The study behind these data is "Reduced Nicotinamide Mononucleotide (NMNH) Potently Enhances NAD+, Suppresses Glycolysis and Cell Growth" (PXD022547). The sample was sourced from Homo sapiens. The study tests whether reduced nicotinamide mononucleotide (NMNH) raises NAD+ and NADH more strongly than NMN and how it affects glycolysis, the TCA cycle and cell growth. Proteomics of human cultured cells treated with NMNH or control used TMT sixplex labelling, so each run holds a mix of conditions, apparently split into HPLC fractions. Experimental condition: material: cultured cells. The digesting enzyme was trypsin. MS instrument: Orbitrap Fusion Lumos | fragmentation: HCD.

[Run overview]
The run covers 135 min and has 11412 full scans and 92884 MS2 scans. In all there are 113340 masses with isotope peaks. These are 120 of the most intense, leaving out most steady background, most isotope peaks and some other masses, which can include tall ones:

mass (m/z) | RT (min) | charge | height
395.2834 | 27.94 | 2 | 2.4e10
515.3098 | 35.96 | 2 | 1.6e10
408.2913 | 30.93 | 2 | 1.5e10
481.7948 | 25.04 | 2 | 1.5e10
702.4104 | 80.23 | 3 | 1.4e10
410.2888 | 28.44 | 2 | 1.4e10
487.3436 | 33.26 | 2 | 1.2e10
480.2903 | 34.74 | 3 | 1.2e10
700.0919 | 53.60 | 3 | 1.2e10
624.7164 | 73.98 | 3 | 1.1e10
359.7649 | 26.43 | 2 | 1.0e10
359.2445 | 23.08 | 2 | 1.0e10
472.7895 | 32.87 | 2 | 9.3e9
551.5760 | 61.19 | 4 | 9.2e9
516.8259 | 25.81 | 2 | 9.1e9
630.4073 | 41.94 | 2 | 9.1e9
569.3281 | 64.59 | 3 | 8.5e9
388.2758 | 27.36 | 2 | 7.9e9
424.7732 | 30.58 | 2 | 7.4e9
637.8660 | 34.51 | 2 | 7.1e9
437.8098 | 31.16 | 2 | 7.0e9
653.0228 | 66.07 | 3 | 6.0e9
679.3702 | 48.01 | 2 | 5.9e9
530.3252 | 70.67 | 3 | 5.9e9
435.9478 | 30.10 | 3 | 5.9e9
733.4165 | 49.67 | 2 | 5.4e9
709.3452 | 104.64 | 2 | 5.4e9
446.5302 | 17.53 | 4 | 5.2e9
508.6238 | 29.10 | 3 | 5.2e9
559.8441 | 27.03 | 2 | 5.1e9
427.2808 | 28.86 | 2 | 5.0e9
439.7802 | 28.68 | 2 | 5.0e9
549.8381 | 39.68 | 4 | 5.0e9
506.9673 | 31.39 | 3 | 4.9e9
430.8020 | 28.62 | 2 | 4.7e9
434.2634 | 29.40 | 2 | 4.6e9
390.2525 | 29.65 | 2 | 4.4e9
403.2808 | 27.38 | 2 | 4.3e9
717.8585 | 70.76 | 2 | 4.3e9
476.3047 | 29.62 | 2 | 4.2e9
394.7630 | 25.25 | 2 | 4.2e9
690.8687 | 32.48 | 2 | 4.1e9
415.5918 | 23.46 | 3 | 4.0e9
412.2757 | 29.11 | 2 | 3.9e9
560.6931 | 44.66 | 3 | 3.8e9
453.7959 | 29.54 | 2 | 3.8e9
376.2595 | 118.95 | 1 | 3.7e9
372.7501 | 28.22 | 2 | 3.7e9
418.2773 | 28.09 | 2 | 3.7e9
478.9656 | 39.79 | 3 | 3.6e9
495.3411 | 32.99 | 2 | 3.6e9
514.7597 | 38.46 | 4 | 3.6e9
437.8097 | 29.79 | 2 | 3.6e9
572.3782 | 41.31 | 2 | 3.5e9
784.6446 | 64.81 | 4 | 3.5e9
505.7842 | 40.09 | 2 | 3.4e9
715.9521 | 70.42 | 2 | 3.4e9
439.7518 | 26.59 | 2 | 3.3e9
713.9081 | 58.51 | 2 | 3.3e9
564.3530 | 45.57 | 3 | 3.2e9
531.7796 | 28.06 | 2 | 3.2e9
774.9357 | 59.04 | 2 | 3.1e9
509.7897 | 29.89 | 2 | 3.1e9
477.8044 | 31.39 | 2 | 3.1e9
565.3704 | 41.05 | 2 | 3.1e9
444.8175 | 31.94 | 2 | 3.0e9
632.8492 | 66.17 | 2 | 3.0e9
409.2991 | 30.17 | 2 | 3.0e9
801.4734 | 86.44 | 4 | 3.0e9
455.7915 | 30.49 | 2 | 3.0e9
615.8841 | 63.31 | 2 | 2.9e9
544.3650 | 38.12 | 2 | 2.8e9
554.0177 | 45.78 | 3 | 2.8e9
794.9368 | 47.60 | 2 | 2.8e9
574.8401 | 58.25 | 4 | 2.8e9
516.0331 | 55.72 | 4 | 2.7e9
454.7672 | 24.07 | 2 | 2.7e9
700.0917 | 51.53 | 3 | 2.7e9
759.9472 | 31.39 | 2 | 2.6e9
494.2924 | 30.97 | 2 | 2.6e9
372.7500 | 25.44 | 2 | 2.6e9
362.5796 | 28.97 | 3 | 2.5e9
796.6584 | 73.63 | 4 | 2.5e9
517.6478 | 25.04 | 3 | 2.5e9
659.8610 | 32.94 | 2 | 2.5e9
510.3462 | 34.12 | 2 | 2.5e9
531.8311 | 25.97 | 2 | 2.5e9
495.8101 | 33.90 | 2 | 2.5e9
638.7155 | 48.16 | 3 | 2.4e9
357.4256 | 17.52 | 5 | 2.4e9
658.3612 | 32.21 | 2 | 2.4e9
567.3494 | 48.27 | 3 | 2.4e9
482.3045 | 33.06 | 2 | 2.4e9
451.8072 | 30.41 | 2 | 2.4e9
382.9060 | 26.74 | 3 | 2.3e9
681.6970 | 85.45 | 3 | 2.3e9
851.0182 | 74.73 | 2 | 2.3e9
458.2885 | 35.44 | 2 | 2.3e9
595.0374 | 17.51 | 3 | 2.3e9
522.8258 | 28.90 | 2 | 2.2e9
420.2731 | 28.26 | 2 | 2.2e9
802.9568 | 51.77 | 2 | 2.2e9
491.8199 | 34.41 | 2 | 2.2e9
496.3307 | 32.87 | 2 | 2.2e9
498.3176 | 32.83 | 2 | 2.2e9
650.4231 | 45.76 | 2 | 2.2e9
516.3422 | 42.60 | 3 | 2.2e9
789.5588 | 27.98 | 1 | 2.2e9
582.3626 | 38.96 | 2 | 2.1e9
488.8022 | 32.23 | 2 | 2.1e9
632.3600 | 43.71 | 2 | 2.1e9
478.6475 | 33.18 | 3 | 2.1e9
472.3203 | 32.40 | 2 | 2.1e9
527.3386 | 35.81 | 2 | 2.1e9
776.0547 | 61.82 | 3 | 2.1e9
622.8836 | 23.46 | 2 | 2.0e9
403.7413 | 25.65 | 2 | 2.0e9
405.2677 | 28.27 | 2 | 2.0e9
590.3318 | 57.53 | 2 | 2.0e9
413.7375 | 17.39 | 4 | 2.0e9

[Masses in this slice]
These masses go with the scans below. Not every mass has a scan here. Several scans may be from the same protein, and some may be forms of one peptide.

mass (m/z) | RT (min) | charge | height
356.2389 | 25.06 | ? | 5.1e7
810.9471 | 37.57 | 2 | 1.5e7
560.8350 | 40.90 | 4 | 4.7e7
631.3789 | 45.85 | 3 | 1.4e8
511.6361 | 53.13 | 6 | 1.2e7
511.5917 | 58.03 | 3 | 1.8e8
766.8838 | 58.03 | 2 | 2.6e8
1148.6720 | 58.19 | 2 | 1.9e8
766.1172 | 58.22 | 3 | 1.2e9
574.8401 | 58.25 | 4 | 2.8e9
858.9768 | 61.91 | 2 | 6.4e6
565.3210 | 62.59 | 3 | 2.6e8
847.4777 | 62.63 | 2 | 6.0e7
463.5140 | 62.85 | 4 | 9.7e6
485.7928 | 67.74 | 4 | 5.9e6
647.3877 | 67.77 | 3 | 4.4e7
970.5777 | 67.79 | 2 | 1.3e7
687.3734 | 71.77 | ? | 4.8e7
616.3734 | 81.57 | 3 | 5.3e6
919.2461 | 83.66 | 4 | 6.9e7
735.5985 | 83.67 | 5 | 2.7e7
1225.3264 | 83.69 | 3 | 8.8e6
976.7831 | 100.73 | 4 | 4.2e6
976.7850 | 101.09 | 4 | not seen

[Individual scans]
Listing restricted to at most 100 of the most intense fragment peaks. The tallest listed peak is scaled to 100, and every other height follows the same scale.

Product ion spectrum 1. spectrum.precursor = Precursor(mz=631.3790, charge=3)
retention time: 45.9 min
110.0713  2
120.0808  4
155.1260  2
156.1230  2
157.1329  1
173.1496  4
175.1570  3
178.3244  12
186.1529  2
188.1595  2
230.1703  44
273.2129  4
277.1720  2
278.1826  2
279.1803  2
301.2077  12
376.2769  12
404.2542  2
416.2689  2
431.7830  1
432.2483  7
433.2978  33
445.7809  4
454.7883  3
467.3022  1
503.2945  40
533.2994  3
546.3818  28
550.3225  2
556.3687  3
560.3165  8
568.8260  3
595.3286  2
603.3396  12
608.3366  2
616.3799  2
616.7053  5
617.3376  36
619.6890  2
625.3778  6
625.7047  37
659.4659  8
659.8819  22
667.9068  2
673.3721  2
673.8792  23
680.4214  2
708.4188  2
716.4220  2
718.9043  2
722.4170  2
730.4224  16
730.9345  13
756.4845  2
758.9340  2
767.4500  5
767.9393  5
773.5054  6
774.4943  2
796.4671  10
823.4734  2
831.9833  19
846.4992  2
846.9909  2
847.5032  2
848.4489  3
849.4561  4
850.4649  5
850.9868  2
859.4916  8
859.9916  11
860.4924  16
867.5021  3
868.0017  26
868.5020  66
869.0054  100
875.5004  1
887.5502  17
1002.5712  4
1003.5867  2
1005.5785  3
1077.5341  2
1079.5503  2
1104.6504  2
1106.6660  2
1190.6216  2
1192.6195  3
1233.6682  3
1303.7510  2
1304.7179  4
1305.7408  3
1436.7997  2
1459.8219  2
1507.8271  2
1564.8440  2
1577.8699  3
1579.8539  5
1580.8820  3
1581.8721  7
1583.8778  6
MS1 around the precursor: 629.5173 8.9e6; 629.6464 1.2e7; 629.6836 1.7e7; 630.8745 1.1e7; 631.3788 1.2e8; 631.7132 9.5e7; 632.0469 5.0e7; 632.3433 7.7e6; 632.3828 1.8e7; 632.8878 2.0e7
Possible peptides: {"[TMT6plex]-AMTK[TMT6plex]DNNLLGK[TMT6plex]": "99%"}
Source protein: Heat shock cognate 71 kDa protein (HSPA8, P11142) (or a close relative)
Peak annotations: [(230.1703, "cleaved tag"), (273.2129, "a_1"), (301.2077, "b_1"), (376.2769, "y_1"), (404.2542, "a_2"), (416.2689, "y_2-NH3"), (432.2483, "b_2"), (433.2978, "y_2"), (445.7809, "b_4(2+)"), (503.2945, "b_5(2+)"), (533.2994, "b_3"), (546.3818, "y_3"), (560.3165, "b_6(2+)"), (608.3366, "b_7-H2O(2+)"), (617.3376, "b_7(2+)"), (625.3778, "precursor-H2O(3+)"), (625.7047, "precursor-NH3(3+)"), (659.4659, "y_4"), (673.8792, "b_8(2+)"), (680.4214, "y_8(2+)"), (730.4224, "b_9(2+)"), (756.4845, "y_5-NH3"), (758.9340, "b_10(2+)"), (773.5054, "y_5"), (796.4671, "y_10(2+)"), (887.5502, "y_6"), (1002.5712, "y_7"), (1005.5785, "b_5"), (1233.6682, "b_7")]

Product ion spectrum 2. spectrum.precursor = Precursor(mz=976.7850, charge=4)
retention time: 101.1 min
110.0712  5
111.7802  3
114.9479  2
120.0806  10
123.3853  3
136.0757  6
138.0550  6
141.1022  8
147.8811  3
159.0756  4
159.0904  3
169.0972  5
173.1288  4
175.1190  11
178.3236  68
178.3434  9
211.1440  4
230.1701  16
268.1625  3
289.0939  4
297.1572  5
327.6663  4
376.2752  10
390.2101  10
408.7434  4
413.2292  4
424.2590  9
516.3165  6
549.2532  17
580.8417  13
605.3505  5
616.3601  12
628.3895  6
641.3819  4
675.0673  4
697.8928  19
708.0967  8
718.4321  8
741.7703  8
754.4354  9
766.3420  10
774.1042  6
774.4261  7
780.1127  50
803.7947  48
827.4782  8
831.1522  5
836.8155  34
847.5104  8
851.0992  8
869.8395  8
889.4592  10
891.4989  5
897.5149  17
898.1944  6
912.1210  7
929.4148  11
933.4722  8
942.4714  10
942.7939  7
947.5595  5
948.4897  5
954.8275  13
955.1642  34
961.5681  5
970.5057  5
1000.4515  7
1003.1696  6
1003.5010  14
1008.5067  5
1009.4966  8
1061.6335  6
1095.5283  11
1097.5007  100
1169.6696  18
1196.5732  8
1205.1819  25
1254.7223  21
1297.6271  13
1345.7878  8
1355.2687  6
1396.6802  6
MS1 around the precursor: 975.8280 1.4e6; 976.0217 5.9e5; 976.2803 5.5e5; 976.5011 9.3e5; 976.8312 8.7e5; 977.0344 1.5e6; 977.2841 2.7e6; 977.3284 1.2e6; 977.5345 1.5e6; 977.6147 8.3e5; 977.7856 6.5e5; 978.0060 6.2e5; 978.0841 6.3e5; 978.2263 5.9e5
Possible peptides: {"[TMT6plex]-MK[TMT6plex]EIAEAYLGK[TMT6plex]TVTN[Deamidated]AVVTVPAYFNDSQR": "95%"}
Source protein: Heat shock cognate 71 kDa protein (HSPA8, P11142)
Peak annotations: [(120.0806, "Imm-F"), (136.0757, "Imm-Y"), (141.1022, "internal-PA-CO"), (169.0972, "internal-PA"), (175.1190, "y_1"), (230.1701, "cleaved tag"), (390.2101, "y_3"), (424.2590, "b_3(2+)"), (516.3165, "b_5(2+)"), (549.2532, "y_9(2+)"), (580.8417, "b_6(2+)"), (616.3601, "b_7(2+)"), (641.3819, "b_11(3+)"), (675.0673, "b_12(3+)"), (697.8928, "b_8(2+)"), (708.0967, "b_13(3+)"), (741.7703, "b_14(3+)"), (754.4354, "b_9(2+)"), (766.3420, "y_6"), (774.4261, "b_10-NH3(2+)"), (780.1127, "b_15(3+)"), (803.7947, "b_16(3+)"), (836.8155, "b_17(3+)"), (847.5104, "b_3"), (869.8395, "b_18(3+)"), (929.4148, "y_7"), (961.5681, "b_11(2+)"), (1000.4515, "y_8"), (1061.6335, "b_13(2+)"), (1097.5007, "y_9"), (1169.6696, "b_15(2+)"), (1196.5732, "y_10"), (1205.1819, "b_16(2+)"), (1254.7223, "b_17(2+)"), (1297.6271, "y_11"), (1345.7878, "b_19-H2O(2+)"), (1396.6802, "y_12")]

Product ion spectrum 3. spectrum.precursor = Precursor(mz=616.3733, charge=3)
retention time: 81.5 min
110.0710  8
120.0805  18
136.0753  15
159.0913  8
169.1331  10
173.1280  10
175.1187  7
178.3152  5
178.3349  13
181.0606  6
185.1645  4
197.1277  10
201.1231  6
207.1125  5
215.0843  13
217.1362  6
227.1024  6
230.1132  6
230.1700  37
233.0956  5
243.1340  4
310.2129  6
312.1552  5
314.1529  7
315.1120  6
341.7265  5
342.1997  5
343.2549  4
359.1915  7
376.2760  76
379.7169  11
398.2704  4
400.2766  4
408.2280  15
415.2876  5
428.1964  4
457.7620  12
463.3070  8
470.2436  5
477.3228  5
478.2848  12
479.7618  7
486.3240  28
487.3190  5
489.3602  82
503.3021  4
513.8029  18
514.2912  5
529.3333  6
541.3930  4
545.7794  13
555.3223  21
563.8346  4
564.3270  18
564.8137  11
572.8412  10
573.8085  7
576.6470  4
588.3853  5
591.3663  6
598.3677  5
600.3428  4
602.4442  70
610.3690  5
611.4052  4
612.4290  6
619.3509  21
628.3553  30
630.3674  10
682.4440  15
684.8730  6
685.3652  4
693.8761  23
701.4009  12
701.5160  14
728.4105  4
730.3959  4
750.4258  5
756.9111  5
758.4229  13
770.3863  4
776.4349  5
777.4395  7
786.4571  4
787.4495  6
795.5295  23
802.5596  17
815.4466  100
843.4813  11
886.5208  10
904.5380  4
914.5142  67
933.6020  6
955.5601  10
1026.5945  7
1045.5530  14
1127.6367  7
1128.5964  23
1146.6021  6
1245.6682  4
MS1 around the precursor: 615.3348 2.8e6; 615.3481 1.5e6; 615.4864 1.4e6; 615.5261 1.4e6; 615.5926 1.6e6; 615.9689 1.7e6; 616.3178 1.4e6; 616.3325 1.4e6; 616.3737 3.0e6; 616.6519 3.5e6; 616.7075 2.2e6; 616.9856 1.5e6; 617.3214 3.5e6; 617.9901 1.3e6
Possible peptides: {"[TMT6plex]-GIETAGGVMTVLIK[TMT6plex]": "99%"}
Source protein: Heat shock cognate 71 kDa protein (HSPA8, P11142)
Peak annotations: [(173.1280, "internal-TV-CO"), (201.1231, "internal-TV"), (215.0843, "internal-MT-H2O"), (230.1132, "internal-TAG"), (230.1700, "cleaved tag"), (233.0956, "internal-MT"), (243.1340, "internal-IE"), (376.2760, "y_1"), (400.2766, "b_2"), (489.3602, "y_2"), (602.4442, "y_3"), (610.3690, "precursor-H2O(3+)"), (630.3674, "b_4"), (701.4009, "b_5"), (701.5160, "y_4"), (758.4229, "b_6"), (787.4495, "a_7"), (802.5596, "y_5"), (815.4466, "b_7"), (886.5208, "a_8"), (914.5142, "b_8"), (933.6020, "y_6"), (1045.5530, "b_9"), (1128.5964, "b_10-H2O"), (1146.6021, "b_10"), (1245.6682, "b_11")]

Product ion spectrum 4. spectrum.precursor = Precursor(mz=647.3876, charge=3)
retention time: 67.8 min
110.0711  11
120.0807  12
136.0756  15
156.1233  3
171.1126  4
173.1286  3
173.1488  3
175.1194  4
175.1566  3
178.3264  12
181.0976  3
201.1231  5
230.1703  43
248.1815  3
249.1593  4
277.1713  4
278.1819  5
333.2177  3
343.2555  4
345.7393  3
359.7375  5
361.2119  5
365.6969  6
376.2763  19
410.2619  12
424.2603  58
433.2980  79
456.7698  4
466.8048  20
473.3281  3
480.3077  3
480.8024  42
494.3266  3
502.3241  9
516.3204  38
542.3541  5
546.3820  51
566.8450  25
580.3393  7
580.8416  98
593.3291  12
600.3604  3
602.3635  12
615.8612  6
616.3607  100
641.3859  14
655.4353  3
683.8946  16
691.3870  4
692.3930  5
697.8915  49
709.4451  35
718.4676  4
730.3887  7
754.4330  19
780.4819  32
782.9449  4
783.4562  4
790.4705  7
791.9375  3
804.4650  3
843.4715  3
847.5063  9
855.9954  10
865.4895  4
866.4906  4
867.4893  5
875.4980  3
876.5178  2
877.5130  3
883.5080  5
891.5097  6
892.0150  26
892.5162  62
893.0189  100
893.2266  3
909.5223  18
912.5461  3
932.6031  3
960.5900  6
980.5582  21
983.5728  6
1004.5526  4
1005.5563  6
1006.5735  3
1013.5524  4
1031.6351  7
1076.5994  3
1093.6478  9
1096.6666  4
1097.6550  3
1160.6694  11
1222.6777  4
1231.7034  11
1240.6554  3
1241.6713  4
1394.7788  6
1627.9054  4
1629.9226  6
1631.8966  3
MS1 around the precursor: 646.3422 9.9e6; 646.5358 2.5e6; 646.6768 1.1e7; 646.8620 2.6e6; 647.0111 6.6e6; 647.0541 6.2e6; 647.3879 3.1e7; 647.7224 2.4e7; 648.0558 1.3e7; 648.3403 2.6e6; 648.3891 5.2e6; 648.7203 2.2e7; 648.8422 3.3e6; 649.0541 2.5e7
Against scan 2, this peptide measures about 1963.97 Da lighter. Shared peaks include scan 2's b_3, b_3(2+), b_5(2+), b_6(2+), b_7(2+), b_8(2+) and b_9(2+).
Possible peptides: {"[TMT6plex]-MK[TMT6plex]EIAEAYLGK[TMT6plex]": "99%"}
Source protein: Heat shock cognate 71 kDa protein (HSPA8, P11142)
Peak annotations: [(136.0756, "Imm-Y"), (171.1126, "internal-LG"), (230.1703, "cleaved tag"), (333.2177, "a_1"), (359.7375, "b_2(2+)"), (361.2119, "b_1"), (376.2763, "y_1"), (424.2603, "b_3(2+)"), (433.2980, "y_2"), (480.8024, "b_4(2+)"), (516.3204, "b_5(2+)"), (546.3820, "y_3"), (580.8416, "b_6(2+)"), (616.3607, "b_7(2+)"), (641.3859, "precursor-H2O(3+)"), (697.8915, "b_8(2+)"), (709.4451, "y_4"), (718.4676, "b_2"), (754.4330, "b_9(2+)"), (780.4819, "y_5"), (782.9449, "b_10(2+)"), (790.4705, "y_10(2+)"), (847.5063, "b_3"), (891.5097, "y_6-H2O"), (909.5223, "y_6"), (932.6031, "a_4"), (960.5900, "b_4"), (980.5582, "y_7"), (1031.6351, "b_5"), (1093.6478, "y_8"), (1160.6694, "b_6"), (1222.6777, "y_9"), (1231.7034, "b_7"), (1394.7788, "b_8")]

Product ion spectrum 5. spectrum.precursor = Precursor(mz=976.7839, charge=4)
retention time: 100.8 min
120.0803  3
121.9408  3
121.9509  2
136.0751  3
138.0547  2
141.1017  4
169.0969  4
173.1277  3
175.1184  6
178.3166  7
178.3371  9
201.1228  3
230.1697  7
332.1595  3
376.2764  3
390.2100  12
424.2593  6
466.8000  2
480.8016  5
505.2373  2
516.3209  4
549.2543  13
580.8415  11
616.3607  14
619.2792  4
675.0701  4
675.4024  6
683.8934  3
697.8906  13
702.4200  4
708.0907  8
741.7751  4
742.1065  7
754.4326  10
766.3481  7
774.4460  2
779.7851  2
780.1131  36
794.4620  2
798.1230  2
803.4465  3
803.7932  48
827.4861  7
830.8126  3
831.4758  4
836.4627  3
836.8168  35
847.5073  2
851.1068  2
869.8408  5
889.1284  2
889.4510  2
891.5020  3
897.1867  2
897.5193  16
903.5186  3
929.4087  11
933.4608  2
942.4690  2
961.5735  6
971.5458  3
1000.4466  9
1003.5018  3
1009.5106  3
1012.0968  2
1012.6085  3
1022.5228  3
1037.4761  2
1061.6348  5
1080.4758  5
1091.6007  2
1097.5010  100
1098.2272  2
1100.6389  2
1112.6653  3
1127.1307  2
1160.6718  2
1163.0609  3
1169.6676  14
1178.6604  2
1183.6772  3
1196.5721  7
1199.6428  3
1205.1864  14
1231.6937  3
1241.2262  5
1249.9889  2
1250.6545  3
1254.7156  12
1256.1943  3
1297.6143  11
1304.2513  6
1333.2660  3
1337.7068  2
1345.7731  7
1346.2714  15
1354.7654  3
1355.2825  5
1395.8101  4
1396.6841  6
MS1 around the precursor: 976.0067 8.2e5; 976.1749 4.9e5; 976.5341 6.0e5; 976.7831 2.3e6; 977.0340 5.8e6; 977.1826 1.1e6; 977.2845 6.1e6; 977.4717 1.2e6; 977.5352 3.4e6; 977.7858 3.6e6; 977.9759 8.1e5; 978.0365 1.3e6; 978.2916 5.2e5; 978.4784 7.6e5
Same precursor as scan 2 and at about the same time. The peaks in common include scan 2's y_6, y_7, y_8, y_9, y_9(2+), y_10, y_11 and y_12.
Possible peptides: {"[TMT6plex]-MK[TMT6plex]EIAEAYLGK[TMT6plex]TVTN[Deamidated]AVVTVPAYFNDSQR": "95%"}
Source protein: Heat shock cognate 71 kDa protein (HSPA8, P11142)
Peak annotations: [(120.0803, "Imm-F"), (136.0751, "Imm-Y"), (141.1017, "internal-PA-CO"), (169.0969, "internal-PA"), (173.1277, "internal-TV-CO"), (175.1184, "y_1"), (201.1228, "internal-TV"), (230.1697, "cleaved tag"), (332.1595, "internal-PAY"), (390.2100, "y_3"), (424.2593, "b_3(2+)"), (480.8016, "b_4(2+)"), (505.2373, "y_4"), (516.3209, "b_5(2+)"), (549.2543, "y_9(2+)"), (580.8415, "b_6(2+)"), (616.3607, "b_7(2+)"), (619.2792, "y_5"), (675.0701, "b_12(3+)"), (675.4024, "b_12(3+) M+1"), (697.8906, "b_8(2+)"), (708.0907, "b_13(3+)"), (741.7751, "b_14(3+)"), (742.1065, "b_14(3+) M+1"), (754.4326, "b_9(2+)"), (766.3481, "y_6"), (780.1131, "b_15(3+)"), (803.7932, "b_16(3+)"), (836.8168, "b_17(3+)"), (847.5073, "b_3"), (869.8408, "b_18(3+)"), (903.5186, "b_19(3+)"), (929.4087, "y_7"), (961.5735, "b_11(2+)"), (1000.4466, "y_8"), (1012.0968, "b_12(2+)"), (1061.6348, "b_13(2+)"), (1080.4758, "y_9-NH3"), (1097.5010, "y_9"), (1160.6718, "b_6"), (1169.6676, "b_15(2+)"), (1196.5721, "y_10"), (1205.1864, "b_16(2+)"), (1254.7156, "b_17(2+)"), (1297.6143, "y_11"), (1304.2513, "b_18(2+)"), (1345.7731, "b_19-H2O(2+)"), (1346.2714, "b_19-NH3(2+)"), (1354.7654, "b_19(2+)"), (1395.8101, "b_20-NH3(2+)"), (1396.6841, "y_12")]

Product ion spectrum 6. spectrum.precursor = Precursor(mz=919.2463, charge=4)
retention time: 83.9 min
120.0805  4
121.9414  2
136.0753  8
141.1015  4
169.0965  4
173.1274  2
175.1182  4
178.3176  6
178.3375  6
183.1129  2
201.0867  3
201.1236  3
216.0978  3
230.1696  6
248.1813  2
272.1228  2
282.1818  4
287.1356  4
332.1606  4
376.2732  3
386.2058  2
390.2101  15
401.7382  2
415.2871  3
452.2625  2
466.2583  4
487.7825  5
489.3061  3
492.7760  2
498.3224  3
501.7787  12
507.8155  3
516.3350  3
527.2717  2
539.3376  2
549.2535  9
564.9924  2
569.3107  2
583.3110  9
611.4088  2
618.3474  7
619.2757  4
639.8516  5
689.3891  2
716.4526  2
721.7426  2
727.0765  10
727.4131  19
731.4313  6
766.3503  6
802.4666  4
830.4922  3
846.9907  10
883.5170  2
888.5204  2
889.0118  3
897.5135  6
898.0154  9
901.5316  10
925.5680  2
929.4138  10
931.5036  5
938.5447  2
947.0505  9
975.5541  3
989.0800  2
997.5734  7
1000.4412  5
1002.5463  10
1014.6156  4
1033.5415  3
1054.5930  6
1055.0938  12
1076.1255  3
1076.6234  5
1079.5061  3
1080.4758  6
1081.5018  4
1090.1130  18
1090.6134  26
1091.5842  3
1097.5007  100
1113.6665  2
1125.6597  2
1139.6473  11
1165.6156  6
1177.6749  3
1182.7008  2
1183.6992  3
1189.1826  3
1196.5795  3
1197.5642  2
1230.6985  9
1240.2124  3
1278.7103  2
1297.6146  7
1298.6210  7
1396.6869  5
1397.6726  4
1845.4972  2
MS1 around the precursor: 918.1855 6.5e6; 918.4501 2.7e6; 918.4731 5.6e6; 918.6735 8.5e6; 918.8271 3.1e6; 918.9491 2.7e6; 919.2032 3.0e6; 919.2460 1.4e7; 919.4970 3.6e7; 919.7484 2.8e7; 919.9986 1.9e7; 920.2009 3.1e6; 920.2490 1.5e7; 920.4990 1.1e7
Against scan 5, this peptide measures about 230.15 Da lighter. Recurring here: scan 5's y_6, y_7, y_8, y_9, y_9(2+), y_10, y_11 and y_12. Moved by the same mass, divided by the ion's charge: that scan's b_15(2+) to 1054.5930, b_16(2+) to 1090.1130, b_16(3+) to 727.0765, b_17(2+) to 1139.6473, b_18(2+) to 1189.1826.
Possible peptides: {"MK[TMT6plex]EIAEAYLGK[TMT6plex]TVTNAVVTVPAYFNDSQR": "98%"}
Source protein: Heat shock cognate 71 kDa protein (HSPA8, P11142)
Peak annotations: [(120.0805, "Imm-F"), (136.0753, "Imm-Y"), (141.1015, "internal-PA-CO"), (169.0965, "internal-PA"), (173.1274, "internal-TV-CO"), (175.1182, "y_1"), (183.1129, "internal-TV-H2O"), (201.0867, "internal-AE"), (201.1236, "internal-TV"), (216.0978, "internal-TN"), (230.1696, "cleaved tag"), (272.1228, "internal-AEA"), (287.1356, "internal-TNA"), (332.1606, "internal-PAY"), (386.2058, "internal-VTNA"), (390.2101, "y_3"), (401.7382, "b_5(2+)"), (415.2871, "internal-GK[TMT6plex]"), (466.2583, "b_6(2+)"), (489.3061, "b_2"), (492.7760, "b_7-H2O(2+)"), (498.3224, "internal-GK[TMT6plex]T-H2O"), (501.7787, "b_7(2+)"), (516.3350, "internal-GK[TMT6plex]T"), (549.2535, "y_9(2+)"), (564.9924, "b_11(3+)"), (583.3110, "b_8(2+)"), (618.3474, "b_3"), (619.2757, "y_5"), (639.8516, "b_9(2+)"), (727.0765, "b_16(3+)"), (727.4131, "b_16(3+) M+1"), (731.4313, "b_4"), (766.3503, "y_6"), (802.4666, "b_5"), (846.9907, "b_11(2+)"), (897.5135, "b_12(2+)"), (898.0154, "b_12(2+) M+1"), (929.4138, "y_7"), (931.5036, "b_6"), (938.5447, "b_13-NH3(2+)"), (947.0505, "b_13(2+)"), (997.5734, "b_14(2+)"), (1000.4412, "y_8"), (1002.5463, "b_7"), (1054.5930, "b_15(2+)"), (1055.0938, "b_15(2+) M+1"), (1080.4758, "y_9-NH3"), (1090.1130, "b_16(2+)"), (1090.6134, "b_16(2+) M+1"), (1097.5007, "y_9"), (1139.6473, "b_17(2+)"), (1165.6156, "b_8"), (1189.1826, "b_18(2+)"), (1196.5795, "y_10"), (1230.6985, "b_19-H2O(2+)"), (1297.6146, "y_11"), (1298.6210, "y_11 M+1"), (1396.6869, "y_12")]

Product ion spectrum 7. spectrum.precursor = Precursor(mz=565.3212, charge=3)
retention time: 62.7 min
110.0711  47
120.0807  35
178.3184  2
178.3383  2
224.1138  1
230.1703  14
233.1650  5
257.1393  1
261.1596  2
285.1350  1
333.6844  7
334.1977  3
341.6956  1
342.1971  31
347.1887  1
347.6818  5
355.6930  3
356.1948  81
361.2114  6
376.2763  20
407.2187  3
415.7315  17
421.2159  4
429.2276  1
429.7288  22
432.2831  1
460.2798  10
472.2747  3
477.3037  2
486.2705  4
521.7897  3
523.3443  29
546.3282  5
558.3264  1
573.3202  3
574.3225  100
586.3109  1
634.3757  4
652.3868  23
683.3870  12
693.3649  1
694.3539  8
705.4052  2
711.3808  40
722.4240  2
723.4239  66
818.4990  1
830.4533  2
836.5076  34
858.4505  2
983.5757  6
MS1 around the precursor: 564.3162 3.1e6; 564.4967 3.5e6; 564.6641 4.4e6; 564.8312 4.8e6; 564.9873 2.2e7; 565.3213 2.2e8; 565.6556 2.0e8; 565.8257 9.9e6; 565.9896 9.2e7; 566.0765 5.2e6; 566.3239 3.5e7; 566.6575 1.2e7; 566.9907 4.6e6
Possible peptides: {"[TMT6plex]-MVNHFIAEFK[TMT6plex]": "99%"}
Source protein: Heat shock cognate 71 kDa protein (HSPA8, P11142)
Peak annotations: [(110.0711, "Imm-H"), (120.0807, "Imm-F"), (230.1703, "cleaved tag"), (233.1650, "internal-FI-CO"), (257.1393, "internal-HF-CO"), (261.1596, "internal-FI"), (285.1350, "internal-HF"), (347.1887, "b_4-H2O(2+)"), (347.6818, "b_4-NH3(2+)"), (356.1948, "b_4(2+)"), (361.2114, "b_1"), (376.2763, "y_1"), (421.2159, "b_5-NH3(2+)"), (429.7288, "b_5(2+)"), (432.2831, "a_2"), (460.2798, "b_2"), (486.2705, "b_6(2+)"), (521.7897, "b_7(2+)"), (523.3443, "y_2"), (546.3282, "a_3"), (574.3225, "b_3"), (586.3109, "b_8(2+)"), (634.3757, "y_3-H2O"), (652.3868, "y_3"), (683.3870, "a_4"), (693.3649, "b_4-H2O"), (694.3539, "b_4-NH3"), (711.3808, "b_4"), (723.4239, "y_4"), (818.4990, "y_5-H2O"), (830.4533, "a_5"), (836.5076, "y_5"), (858.4505, "b_5"), (983.5757, "y_6")]

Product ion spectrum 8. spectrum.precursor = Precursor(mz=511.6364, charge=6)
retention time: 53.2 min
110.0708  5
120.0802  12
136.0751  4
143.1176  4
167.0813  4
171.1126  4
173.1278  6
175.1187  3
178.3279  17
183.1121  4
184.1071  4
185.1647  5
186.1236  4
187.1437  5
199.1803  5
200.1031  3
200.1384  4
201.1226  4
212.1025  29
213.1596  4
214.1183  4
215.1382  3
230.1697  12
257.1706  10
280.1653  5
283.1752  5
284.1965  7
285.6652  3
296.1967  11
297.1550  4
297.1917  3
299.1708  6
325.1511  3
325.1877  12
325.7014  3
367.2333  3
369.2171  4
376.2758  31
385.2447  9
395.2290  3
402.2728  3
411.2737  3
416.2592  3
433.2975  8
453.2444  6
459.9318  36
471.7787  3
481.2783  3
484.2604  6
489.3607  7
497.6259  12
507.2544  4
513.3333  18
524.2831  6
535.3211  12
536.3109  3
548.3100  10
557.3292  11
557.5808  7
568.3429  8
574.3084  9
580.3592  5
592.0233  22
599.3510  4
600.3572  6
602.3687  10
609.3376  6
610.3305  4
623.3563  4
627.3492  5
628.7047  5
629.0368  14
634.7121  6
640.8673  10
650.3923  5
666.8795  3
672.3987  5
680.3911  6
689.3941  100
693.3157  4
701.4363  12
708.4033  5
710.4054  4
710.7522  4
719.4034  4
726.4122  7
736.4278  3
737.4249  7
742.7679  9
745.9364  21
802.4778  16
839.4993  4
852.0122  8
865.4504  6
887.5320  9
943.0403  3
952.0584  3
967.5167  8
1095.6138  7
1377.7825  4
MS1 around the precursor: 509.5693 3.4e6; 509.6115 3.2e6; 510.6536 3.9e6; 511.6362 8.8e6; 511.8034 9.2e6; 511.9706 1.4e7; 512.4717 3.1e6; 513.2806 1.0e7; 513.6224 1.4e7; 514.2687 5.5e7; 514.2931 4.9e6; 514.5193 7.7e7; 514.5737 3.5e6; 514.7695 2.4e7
Possible peptides: unidentified

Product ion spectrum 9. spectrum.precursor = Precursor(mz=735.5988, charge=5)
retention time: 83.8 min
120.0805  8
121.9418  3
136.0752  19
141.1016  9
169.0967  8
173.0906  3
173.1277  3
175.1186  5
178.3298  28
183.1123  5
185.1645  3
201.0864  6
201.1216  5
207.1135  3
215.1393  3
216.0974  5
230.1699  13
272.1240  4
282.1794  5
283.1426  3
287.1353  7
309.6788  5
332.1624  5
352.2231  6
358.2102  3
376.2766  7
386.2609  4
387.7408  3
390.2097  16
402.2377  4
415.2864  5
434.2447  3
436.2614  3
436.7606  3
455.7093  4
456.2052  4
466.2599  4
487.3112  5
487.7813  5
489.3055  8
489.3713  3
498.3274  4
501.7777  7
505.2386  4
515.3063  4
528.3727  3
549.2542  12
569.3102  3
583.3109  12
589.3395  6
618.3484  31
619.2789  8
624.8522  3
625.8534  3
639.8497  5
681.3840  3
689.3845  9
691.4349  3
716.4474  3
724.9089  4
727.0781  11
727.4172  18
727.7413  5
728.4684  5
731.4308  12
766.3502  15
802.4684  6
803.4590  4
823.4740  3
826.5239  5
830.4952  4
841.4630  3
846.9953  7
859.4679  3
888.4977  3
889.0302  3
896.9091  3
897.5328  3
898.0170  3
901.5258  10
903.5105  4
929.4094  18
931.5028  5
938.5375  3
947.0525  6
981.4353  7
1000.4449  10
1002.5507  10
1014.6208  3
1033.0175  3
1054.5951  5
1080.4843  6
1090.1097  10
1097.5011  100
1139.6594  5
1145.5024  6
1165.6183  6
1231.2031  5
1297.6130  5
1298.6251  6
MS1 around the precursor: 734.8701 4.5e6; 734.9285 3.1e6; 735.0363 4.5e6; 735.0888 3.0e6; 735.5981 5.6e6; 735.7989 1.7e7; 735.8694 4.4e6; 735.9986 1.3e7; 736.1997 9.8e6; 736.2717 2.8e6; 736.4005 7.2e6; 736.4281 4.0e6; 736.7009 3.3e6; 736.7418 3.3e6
Same neutral mass as scan 6, in a different charge state and at about the same time. Shared peaks include scan 6's y_3, y_5, y_6, y_7, y_8, y_9, y_9(2+) and y_11.
Possible peptides: {"MK[TMT6plex]EIAEAYLGK[TMT6plex]TVTNAVVTVPAYFNDSQR": "99%"}
Source protein: Heat shock cognate 71 kDa protein (HSPA8, P11142)
Peak annotations: [(120.0805, "Imm-F"), (136.0752, "Imm-Y"), (141.1016, "internal-PA-CO"), (169.0967, "internal-PA"), (173.0906, "internal-AE-CO"), (173.1277, "internal-TV-CO"), (175.1186, "y_1"), (183.1123, "internal-TV-H2O"), (201.0864, "internal-AE"), (201.1216, "internal-TV"), (216.0974, "internal-TN"), (230.1699, "cleaved tag"), (272.1240, "internal-AEA"), (287.1353, "internal-TNA"), (309.6788, "b_3(2+)"), (332.1624, "internal-PAY"), (390.2097, "y_3"), (415.2864, "internal-GK[TMT6plex]"), (456.2052, "y_7-H2O(2+)"), (466.2599, "b_6(2+)"), (487.3112, "internal-K[TMT6plex]E"), (489.3055, "b_2"), (501.7777, "b_7(2+)"), (505.2386, "y_4"), (528.3727, "internal-LGK[TMT6plex]"), (549.2542, "y_9(2+)"), (583.3109, "b_8(2+)"), (618.3484, "b_3"), (619.2789, "y_5"), (639.8497, "b_9(2+)"), (691.4349, "internal-YLGK[TMT6plex]"), (727.0781, "b_16(3+)"), (727.4172, "b_16(3+) M+1"), (731.4308, "b_4"), (766.3502, "y_6"), (802.4684, "b_5"), (846.9953, "b_11(2+)"), (929.4094, "y_7"), (931.5028, "b_6"), (938.5375, "b_13-NH3(2+)"), (947.0525, "b_13(2+)"), (1000.4449, "y_8"), (1002.5507, "b_7"), (1054.5951, "b_15(2+)"), (1080.4843, "y_9-NH3"), (1090.1097, "b_16(2+)"), (1097.5011, "y_9"), (1139.6594, "b_17(2+)"), (1165.6183, "b_8"), (1231.2031, "b_19-NH3(2+)"), (1297.6130, "y_11"), (1298.6251, "y_11 M+1")]

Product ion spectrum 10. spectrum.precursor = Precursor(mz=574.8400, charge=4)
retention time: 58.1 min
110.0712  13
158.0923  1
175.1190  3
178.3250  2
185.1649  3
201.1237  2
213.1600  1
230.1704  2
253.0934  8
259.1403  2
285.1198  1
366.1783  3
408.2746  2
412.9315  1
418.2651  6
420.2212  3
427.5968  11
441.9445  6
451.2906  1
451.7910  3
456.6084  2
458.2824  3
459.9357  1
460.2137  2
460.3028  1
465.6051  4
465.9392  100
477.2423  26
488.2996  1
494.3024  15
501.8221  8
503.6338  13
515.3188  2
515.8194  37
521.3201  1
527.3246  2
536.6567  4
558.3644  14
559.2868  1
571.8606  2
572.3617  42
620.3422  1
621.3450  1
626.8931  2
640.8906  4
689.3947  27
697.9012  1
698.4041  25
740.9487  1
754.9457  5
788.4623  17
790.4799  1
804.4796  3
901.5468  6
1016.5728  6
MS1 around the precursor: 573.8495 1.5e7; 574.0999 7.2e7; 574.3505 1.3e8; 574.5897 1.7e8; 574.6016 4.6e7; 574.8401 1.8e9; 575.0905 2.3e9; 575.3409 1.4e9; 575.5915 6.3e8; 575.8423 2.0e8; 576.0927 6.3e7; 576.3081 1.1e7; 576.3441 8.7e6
Possible peptides: {"[TMT6plex]-LDK[TMT6plex]SQIHDIVLVGGSTR": "99%"}
Source protein: Heat shock cognate 71 kDa protein (HSPA8, P11142)
Peak annotations: [(110.0712, "Imm-H"), (158.0923, "y_1-NH3"), (175.1190, "y_1"), (185.1649, "internal-IV-CO"), (213.1600, "internal-IV"), (230.1704, "cleaved tag"), (253.0934, "internal-HD"), (259.1403, "y_2-NH3"), (366.1783, "internal-IHD"), (408.2746, "b_3(2+)"), (420.2212, "y_4"), (427.5968, "b_7(3+)"), (451.7910, "b_4(2+)"), (458.2824, "b_2"), (460.2137, "y_5-NH3"), (465.9392, "b_8(3+)"), (477.2423, "y_5"), (503.6338, "b_9(3+)"), (515.8194, "b_5(2+)"), (536.6567, "b_10(3+)"), (559.2868, "y_6-NH3"), (572.3617, "b_6(2+)"), (640.8906, "b_7(2+)"), (689.3947, "y_7"), (698.4041, "b_8(2+)"), (754.9457, "b_9(2+)"), (788.4623, "y_8"), (804.4796, "b_10(2+)"), (901.5468, "y_9"), (1016.5728, "y_10")]

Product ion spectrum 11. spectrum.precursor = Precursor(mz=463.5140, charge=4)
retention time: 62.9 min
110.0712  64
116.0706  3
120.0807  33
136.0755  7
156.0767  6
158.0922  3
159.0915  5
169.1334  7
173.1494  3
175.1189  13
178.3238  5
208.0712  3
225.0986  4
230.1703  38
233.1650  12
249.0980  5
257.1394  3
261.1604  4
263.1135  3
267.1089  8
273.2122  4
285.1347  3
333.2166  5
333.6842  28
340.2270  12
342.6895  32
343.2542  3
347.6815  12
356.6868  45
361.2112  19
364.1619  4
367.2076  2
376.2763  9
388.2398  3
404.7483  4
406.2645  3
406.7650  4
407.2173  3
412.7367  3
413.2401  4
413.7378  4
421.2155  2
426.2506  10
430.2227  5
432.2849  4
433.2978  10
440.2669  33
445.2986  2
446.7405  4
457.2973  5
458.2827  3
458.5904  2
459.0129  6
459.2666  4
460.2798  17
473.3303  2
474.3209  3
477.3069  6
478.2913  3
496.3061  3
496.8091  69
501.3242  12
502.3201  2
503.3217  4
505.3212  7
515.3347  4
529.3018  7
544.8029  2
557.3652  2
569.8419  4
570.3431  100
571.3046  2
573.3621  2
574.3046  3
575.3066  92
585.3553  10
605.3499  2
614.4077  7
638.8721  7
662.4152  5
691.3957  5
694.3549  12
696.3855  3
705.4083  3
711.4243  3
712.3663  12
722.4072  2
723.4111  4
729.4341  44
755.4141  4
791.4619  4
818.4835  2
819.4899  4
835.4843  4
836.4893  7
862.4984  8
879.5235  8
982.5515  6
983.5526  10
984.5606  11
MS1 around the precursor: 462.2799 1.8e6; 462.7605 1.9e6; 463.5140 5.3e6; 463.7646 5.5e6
Possible peptides: {"[TMT6plex]-MVN[Deamidated]HFIAEFK[TMT6plex]R": "99%"}
Source protein: Heat shock cognate 71 kDa protein (HSPA8, P11142)
Peak annotations: [(110.0712, "Imm-H"), (120.0807, "Imm-F"), (158.0922, "y_1-NH3"), (175.1189, "y_1"), (230.1703, "cleaved tag"), (233.1650, "internal-FI-CO"), (257.1394, "internal-HF-CO"), (261.1604, "internal-FI"), (285.1347, "internal-HF"), (333.2166, "a_1"), (340.2270, "y_3(2+)"), (347.6815, "b_4-H2O(2+)"), (356.6868, "b_4(2+)"), (361.2112, "b_1"), (404.7483, "y_4(2+)"), (421.2155, "b_5-H2O(2+)"), (426.2506, "y_8(3+)"), (430.2227, "b_5(2+)"), (432.2849, "a_2"), (440.2669, "y_5(2+)"), (459.0129, "precursor-H2O(4+)"), (459.2666, "precursor-H2O(4+) M+1"), (460.2798, "b_2"), (496.8091, "y_6(2+)"), (570.3431, "y_7(2+)"), (575.3066, "b_3"), (638.8721, "y_8(2+)"), (662.4152, "y_3-NH3"), (694.3549, "b_4-H2O"), (696.3855, "y_9(2+)"), (712.3663, "b_4"), (791.4619, "y_4-NH3"), (862.4984, "y_5-NH3"), (879.5235, "y_5")]

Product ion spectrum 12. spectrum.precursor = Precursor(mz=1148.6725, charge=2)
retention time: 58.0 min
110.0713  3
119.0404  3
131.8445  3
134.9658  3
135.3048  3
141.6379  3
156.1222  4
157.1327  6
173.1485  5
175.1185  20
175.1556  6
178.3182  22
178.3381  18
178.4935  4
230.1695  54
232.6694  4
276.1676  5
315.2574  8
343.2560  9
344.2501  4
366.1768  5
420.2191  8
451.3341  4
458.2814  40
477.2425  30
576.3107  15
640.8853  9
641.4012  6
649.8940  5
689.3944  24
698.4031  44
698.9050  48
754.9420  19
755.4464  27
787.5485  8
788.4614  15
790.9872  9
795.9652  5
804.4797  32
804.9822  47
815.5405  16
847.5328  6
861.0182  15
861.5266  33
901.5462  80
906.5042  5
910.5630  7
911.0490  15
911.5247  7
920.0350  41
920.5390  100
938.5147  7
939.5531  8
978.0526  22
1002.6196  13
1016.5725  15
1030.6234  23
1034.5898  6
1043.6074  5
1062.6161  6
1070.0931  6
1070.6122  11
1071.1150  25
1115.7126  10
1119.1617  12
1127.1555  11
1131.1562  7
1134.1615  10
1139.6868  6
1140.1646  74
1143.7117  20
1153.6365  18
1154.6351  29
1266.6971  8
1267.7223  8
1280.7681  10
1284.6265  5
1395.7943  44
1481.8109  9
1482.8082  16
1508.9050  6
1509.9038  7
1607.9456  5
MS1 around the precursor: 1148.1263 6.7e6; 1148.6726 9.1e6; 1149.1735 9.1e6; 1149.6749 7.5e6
Same neutral mass as scan 10, in a different charge state and at about the same time. Recurring here: that scan's b_10(2+), y_1, y_4, y_5, y_7, y_8, y_9 and y_10.
Possible peptides: {"[TMT6plex]-LDK[TMT6plex]SQIHDIVLVGGSTR": "99%"}
Source protein: Heat shock cognate 71 kDa protein (HSPA8, P11142)
Peak annotations: [(110.0713, "Imm-H"), (175.1185, "y_1"), (230.1695, "cleaved tag"), (276.1676, "y_2"), (315.2574, "a_1"), (343.2560, "b_1"), (366.1768, "internal-IHD"), (420.2191, "y_4"), (458.2814, "b_2"), (477.2425, "y_5"), (576.3107, "y_6"), (689.3944, "y_7"), (698.4031, "b_8(2+)"), (698.9050, "b_8(2+) M+1"), (754.9420, "b_9(2+)"), (755.4464, "b_9(2+) M+1"), (787.5485, "a_3"), (788.4614, "y_8"), (795.9652, "b_10-NH3(2+)"), (804.4797, "b_10(2+)"), (804.9822, "b_10(2+) M+1"), (815.5405, "b_3"), (861.0182, "b_11(2+)"), (901.5462, "y_9"), (910.5630, "b_12(2+)"), (911.5247, "y_15-NH3(2+)"), (920.0350, "y_15(2+)"), (1016.5725, "y_10"), (1030.6234, "b_5"), (1115.7126, "a_6"), (1140.1646, "precursor-NH3(2+)"), (1143.7117, "b_6"), (1153.6365, "y_11"), (1266.6971, "y_12"), (1280.7681, "b_7"), (1395.7943, "b_8"), (1481.8109, "y_14"), (1482.8082, "y_14 M+1"), (1508.9050, "b_9"), (1509.9038, "b_9 M+1"), (1607.9456, "b_10")]

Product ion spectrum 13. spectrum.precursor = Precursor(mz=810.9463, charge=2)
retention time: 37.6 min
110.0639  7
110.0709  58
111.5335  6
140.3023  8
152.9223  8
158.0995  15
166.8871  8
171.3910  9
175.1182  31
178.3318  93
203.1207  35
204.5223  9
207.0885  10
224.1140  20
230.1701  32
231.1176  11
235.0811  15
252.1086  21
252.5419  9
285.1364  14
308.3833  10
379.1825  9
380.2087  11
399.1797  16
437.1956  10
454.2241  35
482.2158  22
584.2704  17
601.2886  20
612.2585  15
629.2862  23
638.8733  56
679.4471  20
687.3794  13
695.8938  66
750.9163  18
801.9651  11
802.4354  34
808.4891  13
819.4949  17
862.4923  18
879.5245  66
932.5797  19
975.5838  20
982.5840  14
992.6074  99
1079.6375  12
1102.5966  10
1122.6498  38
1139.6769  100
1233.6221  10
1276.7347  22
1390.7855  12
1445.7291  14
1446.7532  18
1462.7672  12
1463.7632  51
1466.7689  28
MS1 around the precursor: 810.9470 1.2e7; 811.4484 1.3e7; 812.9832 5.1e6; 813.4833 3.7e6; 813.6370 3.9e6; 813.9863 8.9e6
Against scan 11, this peptide measures about 230.15 Da lighter. Recurring here: that scan's y_1, y_5 and y_8(2+). Moved by the same mass: scan 11's b_4 to 482.2158.
Possible peptides: {"MVNHFIAEFK[TMT6plex]R": "99%"}
Source protein: Heat shock cognate 71 kDa protein (HSPA8, P11142)
Peak annotations: [(110.0709, "Imm-H"), (175.1182, "y_1"), (203.1207, "a_2"), (224.1140, "internal-NH-CO"), (230.1701, "cleaved tag"), (231.1176, "b_2"), (252.1086, "internal-NH"), (285.1364, "internal-HF"), (399.1797, "internal-NHF"), (454.2241, "a_4"), (482.2158, "b_4"), (601.2886, "a_5"), (612.2585, "b_5-NH3"), (629.2862, "b_5"), (638.8733, "y_8(2+)"), (679.4471, "y_3"), (687.3794, "y_9-NH3(2+)"), (695.8938, "y_9(2+)"), (802.4354, "precursor-NH3(2+)"), (808.4891, "y_4"), (862.4923, "y_5-NH3"), (879.5245, "y_5"), (975.5838, "y_6-NH3"), (992.6074, "y_6"), (1122.6498, "y_7-NH3"), (1139.6769, "y_7"), (1276.7347, "y_8"), (1390.7855, "y_9")]

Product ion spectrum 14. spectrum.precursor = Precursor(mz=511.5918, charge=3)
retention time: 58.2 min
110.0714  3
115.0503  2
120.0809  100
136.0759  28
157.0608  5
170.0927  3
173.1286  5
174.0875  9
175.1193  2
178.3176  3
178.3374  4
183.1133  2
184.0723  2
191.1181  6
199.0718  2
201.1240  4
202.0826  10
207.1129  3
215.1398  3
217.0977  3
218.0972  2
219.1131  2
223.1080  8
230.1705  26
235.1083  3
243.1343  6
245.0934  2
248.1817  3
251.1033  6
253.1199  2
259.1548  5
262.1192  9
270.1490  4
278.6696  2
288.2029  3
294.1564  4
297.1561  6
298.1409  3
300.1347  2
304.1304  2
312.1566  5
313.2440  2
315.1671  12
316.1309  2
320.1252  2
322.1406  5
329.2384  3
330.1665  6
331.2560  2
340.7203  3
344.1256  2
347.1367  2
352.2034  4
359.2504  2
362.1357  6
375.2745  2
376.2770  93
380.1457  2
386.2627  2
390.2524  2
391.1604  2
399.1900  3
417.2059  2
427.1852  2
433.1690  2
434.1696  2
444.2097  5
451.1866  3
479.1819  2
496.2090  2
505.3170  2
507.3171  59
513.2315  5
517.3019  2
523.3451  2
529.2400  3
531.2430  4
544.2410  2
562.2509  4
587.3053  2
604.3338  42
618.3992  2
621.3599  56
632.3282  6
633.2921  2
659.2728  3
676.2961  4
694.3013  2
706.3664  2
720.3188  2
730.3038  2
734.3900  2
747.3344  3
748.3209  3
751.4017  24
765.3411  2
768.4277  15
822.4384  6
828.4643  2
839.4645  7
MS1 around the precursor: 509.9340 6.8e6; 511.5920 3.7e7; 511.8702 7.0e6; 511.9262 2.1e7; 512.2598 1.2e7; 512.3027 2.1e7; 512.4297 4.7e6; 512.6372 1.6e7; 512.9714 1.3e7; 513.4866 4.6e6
Possible peptides: {"NSLESYAFNMK[TMT6plex]": "99%"}
Source protein: Heat shock cognate 71 kDa protein (HSPA8, P11142)
Peak annotations: [(120.0809, "Imm-F"), (136.0759, "Imm-Y"), (173.1286, "internal-SL-CO"), (174.0875, "a_2"), (183.1133, "internal-SL-H2O"), (184.0723, "b_2-H2O"), (191.1181, "internal-AF-CO"), (201.1240, "internal-SL"), (202.0826, "b_2"), (207.1129, "internal-YA-CO"), (215.1398, "internal-LE-CO"), (219.1131, "internal-AF"), (223.1080, "internal-SY-CO"), (230.1705, "cleaved tag"), (235.1083, "internal-YA"), (243.1343, "internal-LE"), (251.1033, "internal-SY"), (262.1192, "internal-FN"), (297.1561, "b_3-H2O"), (298.1409, "b_3-NH3"), (304.1304, "internal-SYA-H2O"), (312.1566, "internal-SLE-H2O"), (315.1671, "b_3"), (322.1406, "internal-SYA"), (330.1665, "internal-SLE"), (359.2504, "y_1-NH3"), (362.1357, "internal-ESY-H2O"), (376.2770, "y_1"), (380.1457, "internal-ESY"), (427.1852, "b_4-NH3"), (444.2097, "b_4"), (451.1866, "internal-ESYA"), (507.3171, "y_2"), (513.2315, "b_5-H2O"), (531.2430, "b_5"), (604.3338, "y_3-NH3"), (621.3599, "y_3"), (676.2961, "b_6-H2O"), (694.3013, "b_6"), (747.3344, "b_7-H2O"), (748.3209, "b_7-NH3"), (751.4017, "y_4-NH3"), (765.3411, "b_7"), (768.4277, "y_4"), (822.4384, "y_5-NH3"), (839.4645, "y_5")]

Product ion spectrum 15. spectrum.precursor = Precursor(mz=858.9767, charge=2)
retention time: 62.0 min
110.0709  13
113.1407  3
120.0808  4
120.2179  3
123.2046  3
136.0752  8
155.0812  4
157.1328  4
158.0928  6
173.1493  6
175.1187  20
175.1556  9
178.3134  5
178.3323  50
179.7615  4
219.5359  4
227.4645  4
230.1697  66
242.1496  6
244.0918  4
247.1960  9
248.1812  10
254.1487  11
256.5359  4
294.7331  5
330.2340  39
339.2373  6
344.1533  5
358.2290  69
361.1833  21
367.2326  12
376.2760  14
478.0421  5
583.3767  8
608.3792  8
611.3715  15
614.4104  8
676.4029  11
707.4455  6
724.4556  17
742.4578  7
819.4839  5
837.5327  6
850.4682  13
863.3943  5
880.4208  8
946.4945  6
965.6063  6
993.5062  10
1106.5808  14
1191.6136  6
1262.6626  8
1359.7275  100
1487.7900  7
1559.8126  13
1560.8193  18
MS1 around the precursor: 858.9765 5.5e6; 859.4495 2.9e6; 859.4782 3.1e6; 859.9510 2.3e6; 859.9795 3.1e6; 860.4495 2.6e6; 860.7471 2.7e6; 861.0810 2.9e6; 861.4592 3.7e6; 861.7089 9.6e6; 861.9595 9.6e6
Possible peptides: {"[TMT6plex]-QPGVLIQVYEGER": "99%"}
Source protein: Heat shock cognate 71 kDa protein (HSPA8, P11142) (or a close relative)
Peak annotations: [(136.0752, "Imm-Y"), (155.0812, "internal-PG"), (158.0928, "y_1-NH3"), (175.1187, "y_1"), (230.1697, "cleaved tag"), (242.1496, "internal-IQ"), (254.1487, "internal-PGV"), (330.2340, "a_1"), (344.1533, "y_3-NH3"), (358.2290, "b_1"), (361.1833, "y_3"), (367.2326, "internal-PGVL"), (583.3767, "a_4"), (608.3792, "internal-PGVLIQ"), (611.3715, "b_4"), (724.4556, "b_5"), (837.5327, "b_6"), (850.4682, "precursor-NH3(2+)"), (863.3943, "y_7-NH3"), (880.4208, "y_7"), (965.6063, "b_7"), (993.5062, "y_8"), (1106.5808, "y_9"), (1262.6626, "y_11"), (1359.7275, "y_12")]

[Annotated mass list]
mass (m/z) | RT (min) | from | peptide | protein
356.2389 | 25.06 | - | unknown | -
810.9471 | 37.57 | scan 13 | MVNHFIAEFK[TMT6plex]R | HSPA8
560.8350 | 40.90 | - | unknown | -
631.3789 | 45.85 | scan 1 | [TMT6plex]-AMTK[TMT6plex]DNNLLGK[TMT6plex] | HSPA8 (or a close relative)
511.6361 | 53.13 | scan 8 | unknown | -
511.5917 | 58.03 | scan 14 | NSLESYAFNMK[TMT6plex] | HSPA8
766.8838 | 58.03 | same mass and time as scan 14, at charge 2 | NSLESYAFNMK[TMT6plex] | HSPA8
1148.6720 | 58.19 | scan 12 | [TMT6plex]-LDK[TMT6plex]SQIHDIVLVGGSTR | HSPA8
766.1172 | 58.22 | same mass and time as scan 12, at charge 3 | [TMT6plex]-LDK[TMT6plex]SQIHDIVLVGGSTR | HSPA8
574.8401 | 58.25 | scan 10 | [TMT6plex]-LDK[TMT6plex]SQIHDIVLVGGSTR | HSPA8
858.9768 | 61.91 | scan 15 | [TMT6plex]-QPGVLIQVYEGER | HSPA8 (or a close relative)
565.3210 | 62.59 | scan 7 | [TMT6plex]-MVNHFIAEFK[TMT6plex] | HSPA8
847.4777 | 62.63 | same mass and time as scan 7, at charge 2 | [TMT6plex]-MVNHFIAEFK[TMT6plex] | HSPA8
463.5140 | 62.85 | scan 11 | [TMT6plex]-MVN[Deamidated]HFIAEFK[TMT6plex]R | HSPA8
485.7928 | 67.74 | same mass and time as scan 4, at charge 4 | [TMT6plex]-MK[TMT6plex]EIAEAYLGK[TMT6plex] | HSPA8
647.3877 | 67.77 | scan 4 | [TMT6plex]-MK[TMT6plex]EIAEAYLGK[TMT6plex] | HSPA8
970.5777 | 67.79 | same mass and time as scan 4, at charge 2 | [TMT6plex]-MK[TMT6plex]EIAEAYLGK[TMT6plex] | HSPA8
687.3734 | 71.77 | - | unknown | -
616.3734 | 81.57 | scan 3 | [TMT6plex]-GIETAGGVMTVLIK[TMT6plex] | HSPA8
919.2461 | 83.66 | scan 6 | MK[TMT6plex]EIAEAYLGK[TMT6plex]TVTNAVVTVPAYFNDSQR | HSPA8
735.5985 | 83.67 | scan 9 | MK[TMT6plex]EIAEAYLGK[TMT6plex]TVTNAVVTVPAYFNDSQR | HSPA8
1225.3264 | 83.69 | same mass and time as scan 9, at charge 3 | MK[TMT6plex]EIAEAYLGK[TMT6plex]TVTNAVVTVPAYFNDSQR | HSPA8
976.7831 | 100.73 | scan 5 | [TMT6plex]-MK[TMT6plex]EIAEAYLGK[TMT6plex]TVTN[Deamidated]AVVTVPAYFNDSQR | HSPA8
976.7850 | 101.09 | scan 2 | [TMT6plex]-MK[TMT6plex]EIAEAYLGK[TMT6plex]TVTN[Deamidated]AVVTVPAYFNDSQR | HSPA8

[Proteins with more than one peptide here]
- Scans 1, 2, 3, 4, 5, 6, 7, 9, 10, 11, 12, 13, 14 and 15: 9 peptides of Heat shock cognate 71 kDa protein (HSPA8, P11142). These scans cover residues 127-155, 237-247, 326-342, 402-415, 435-458 and 540-550 of its 646 residues. 2 of the peptides could also come from a close relative.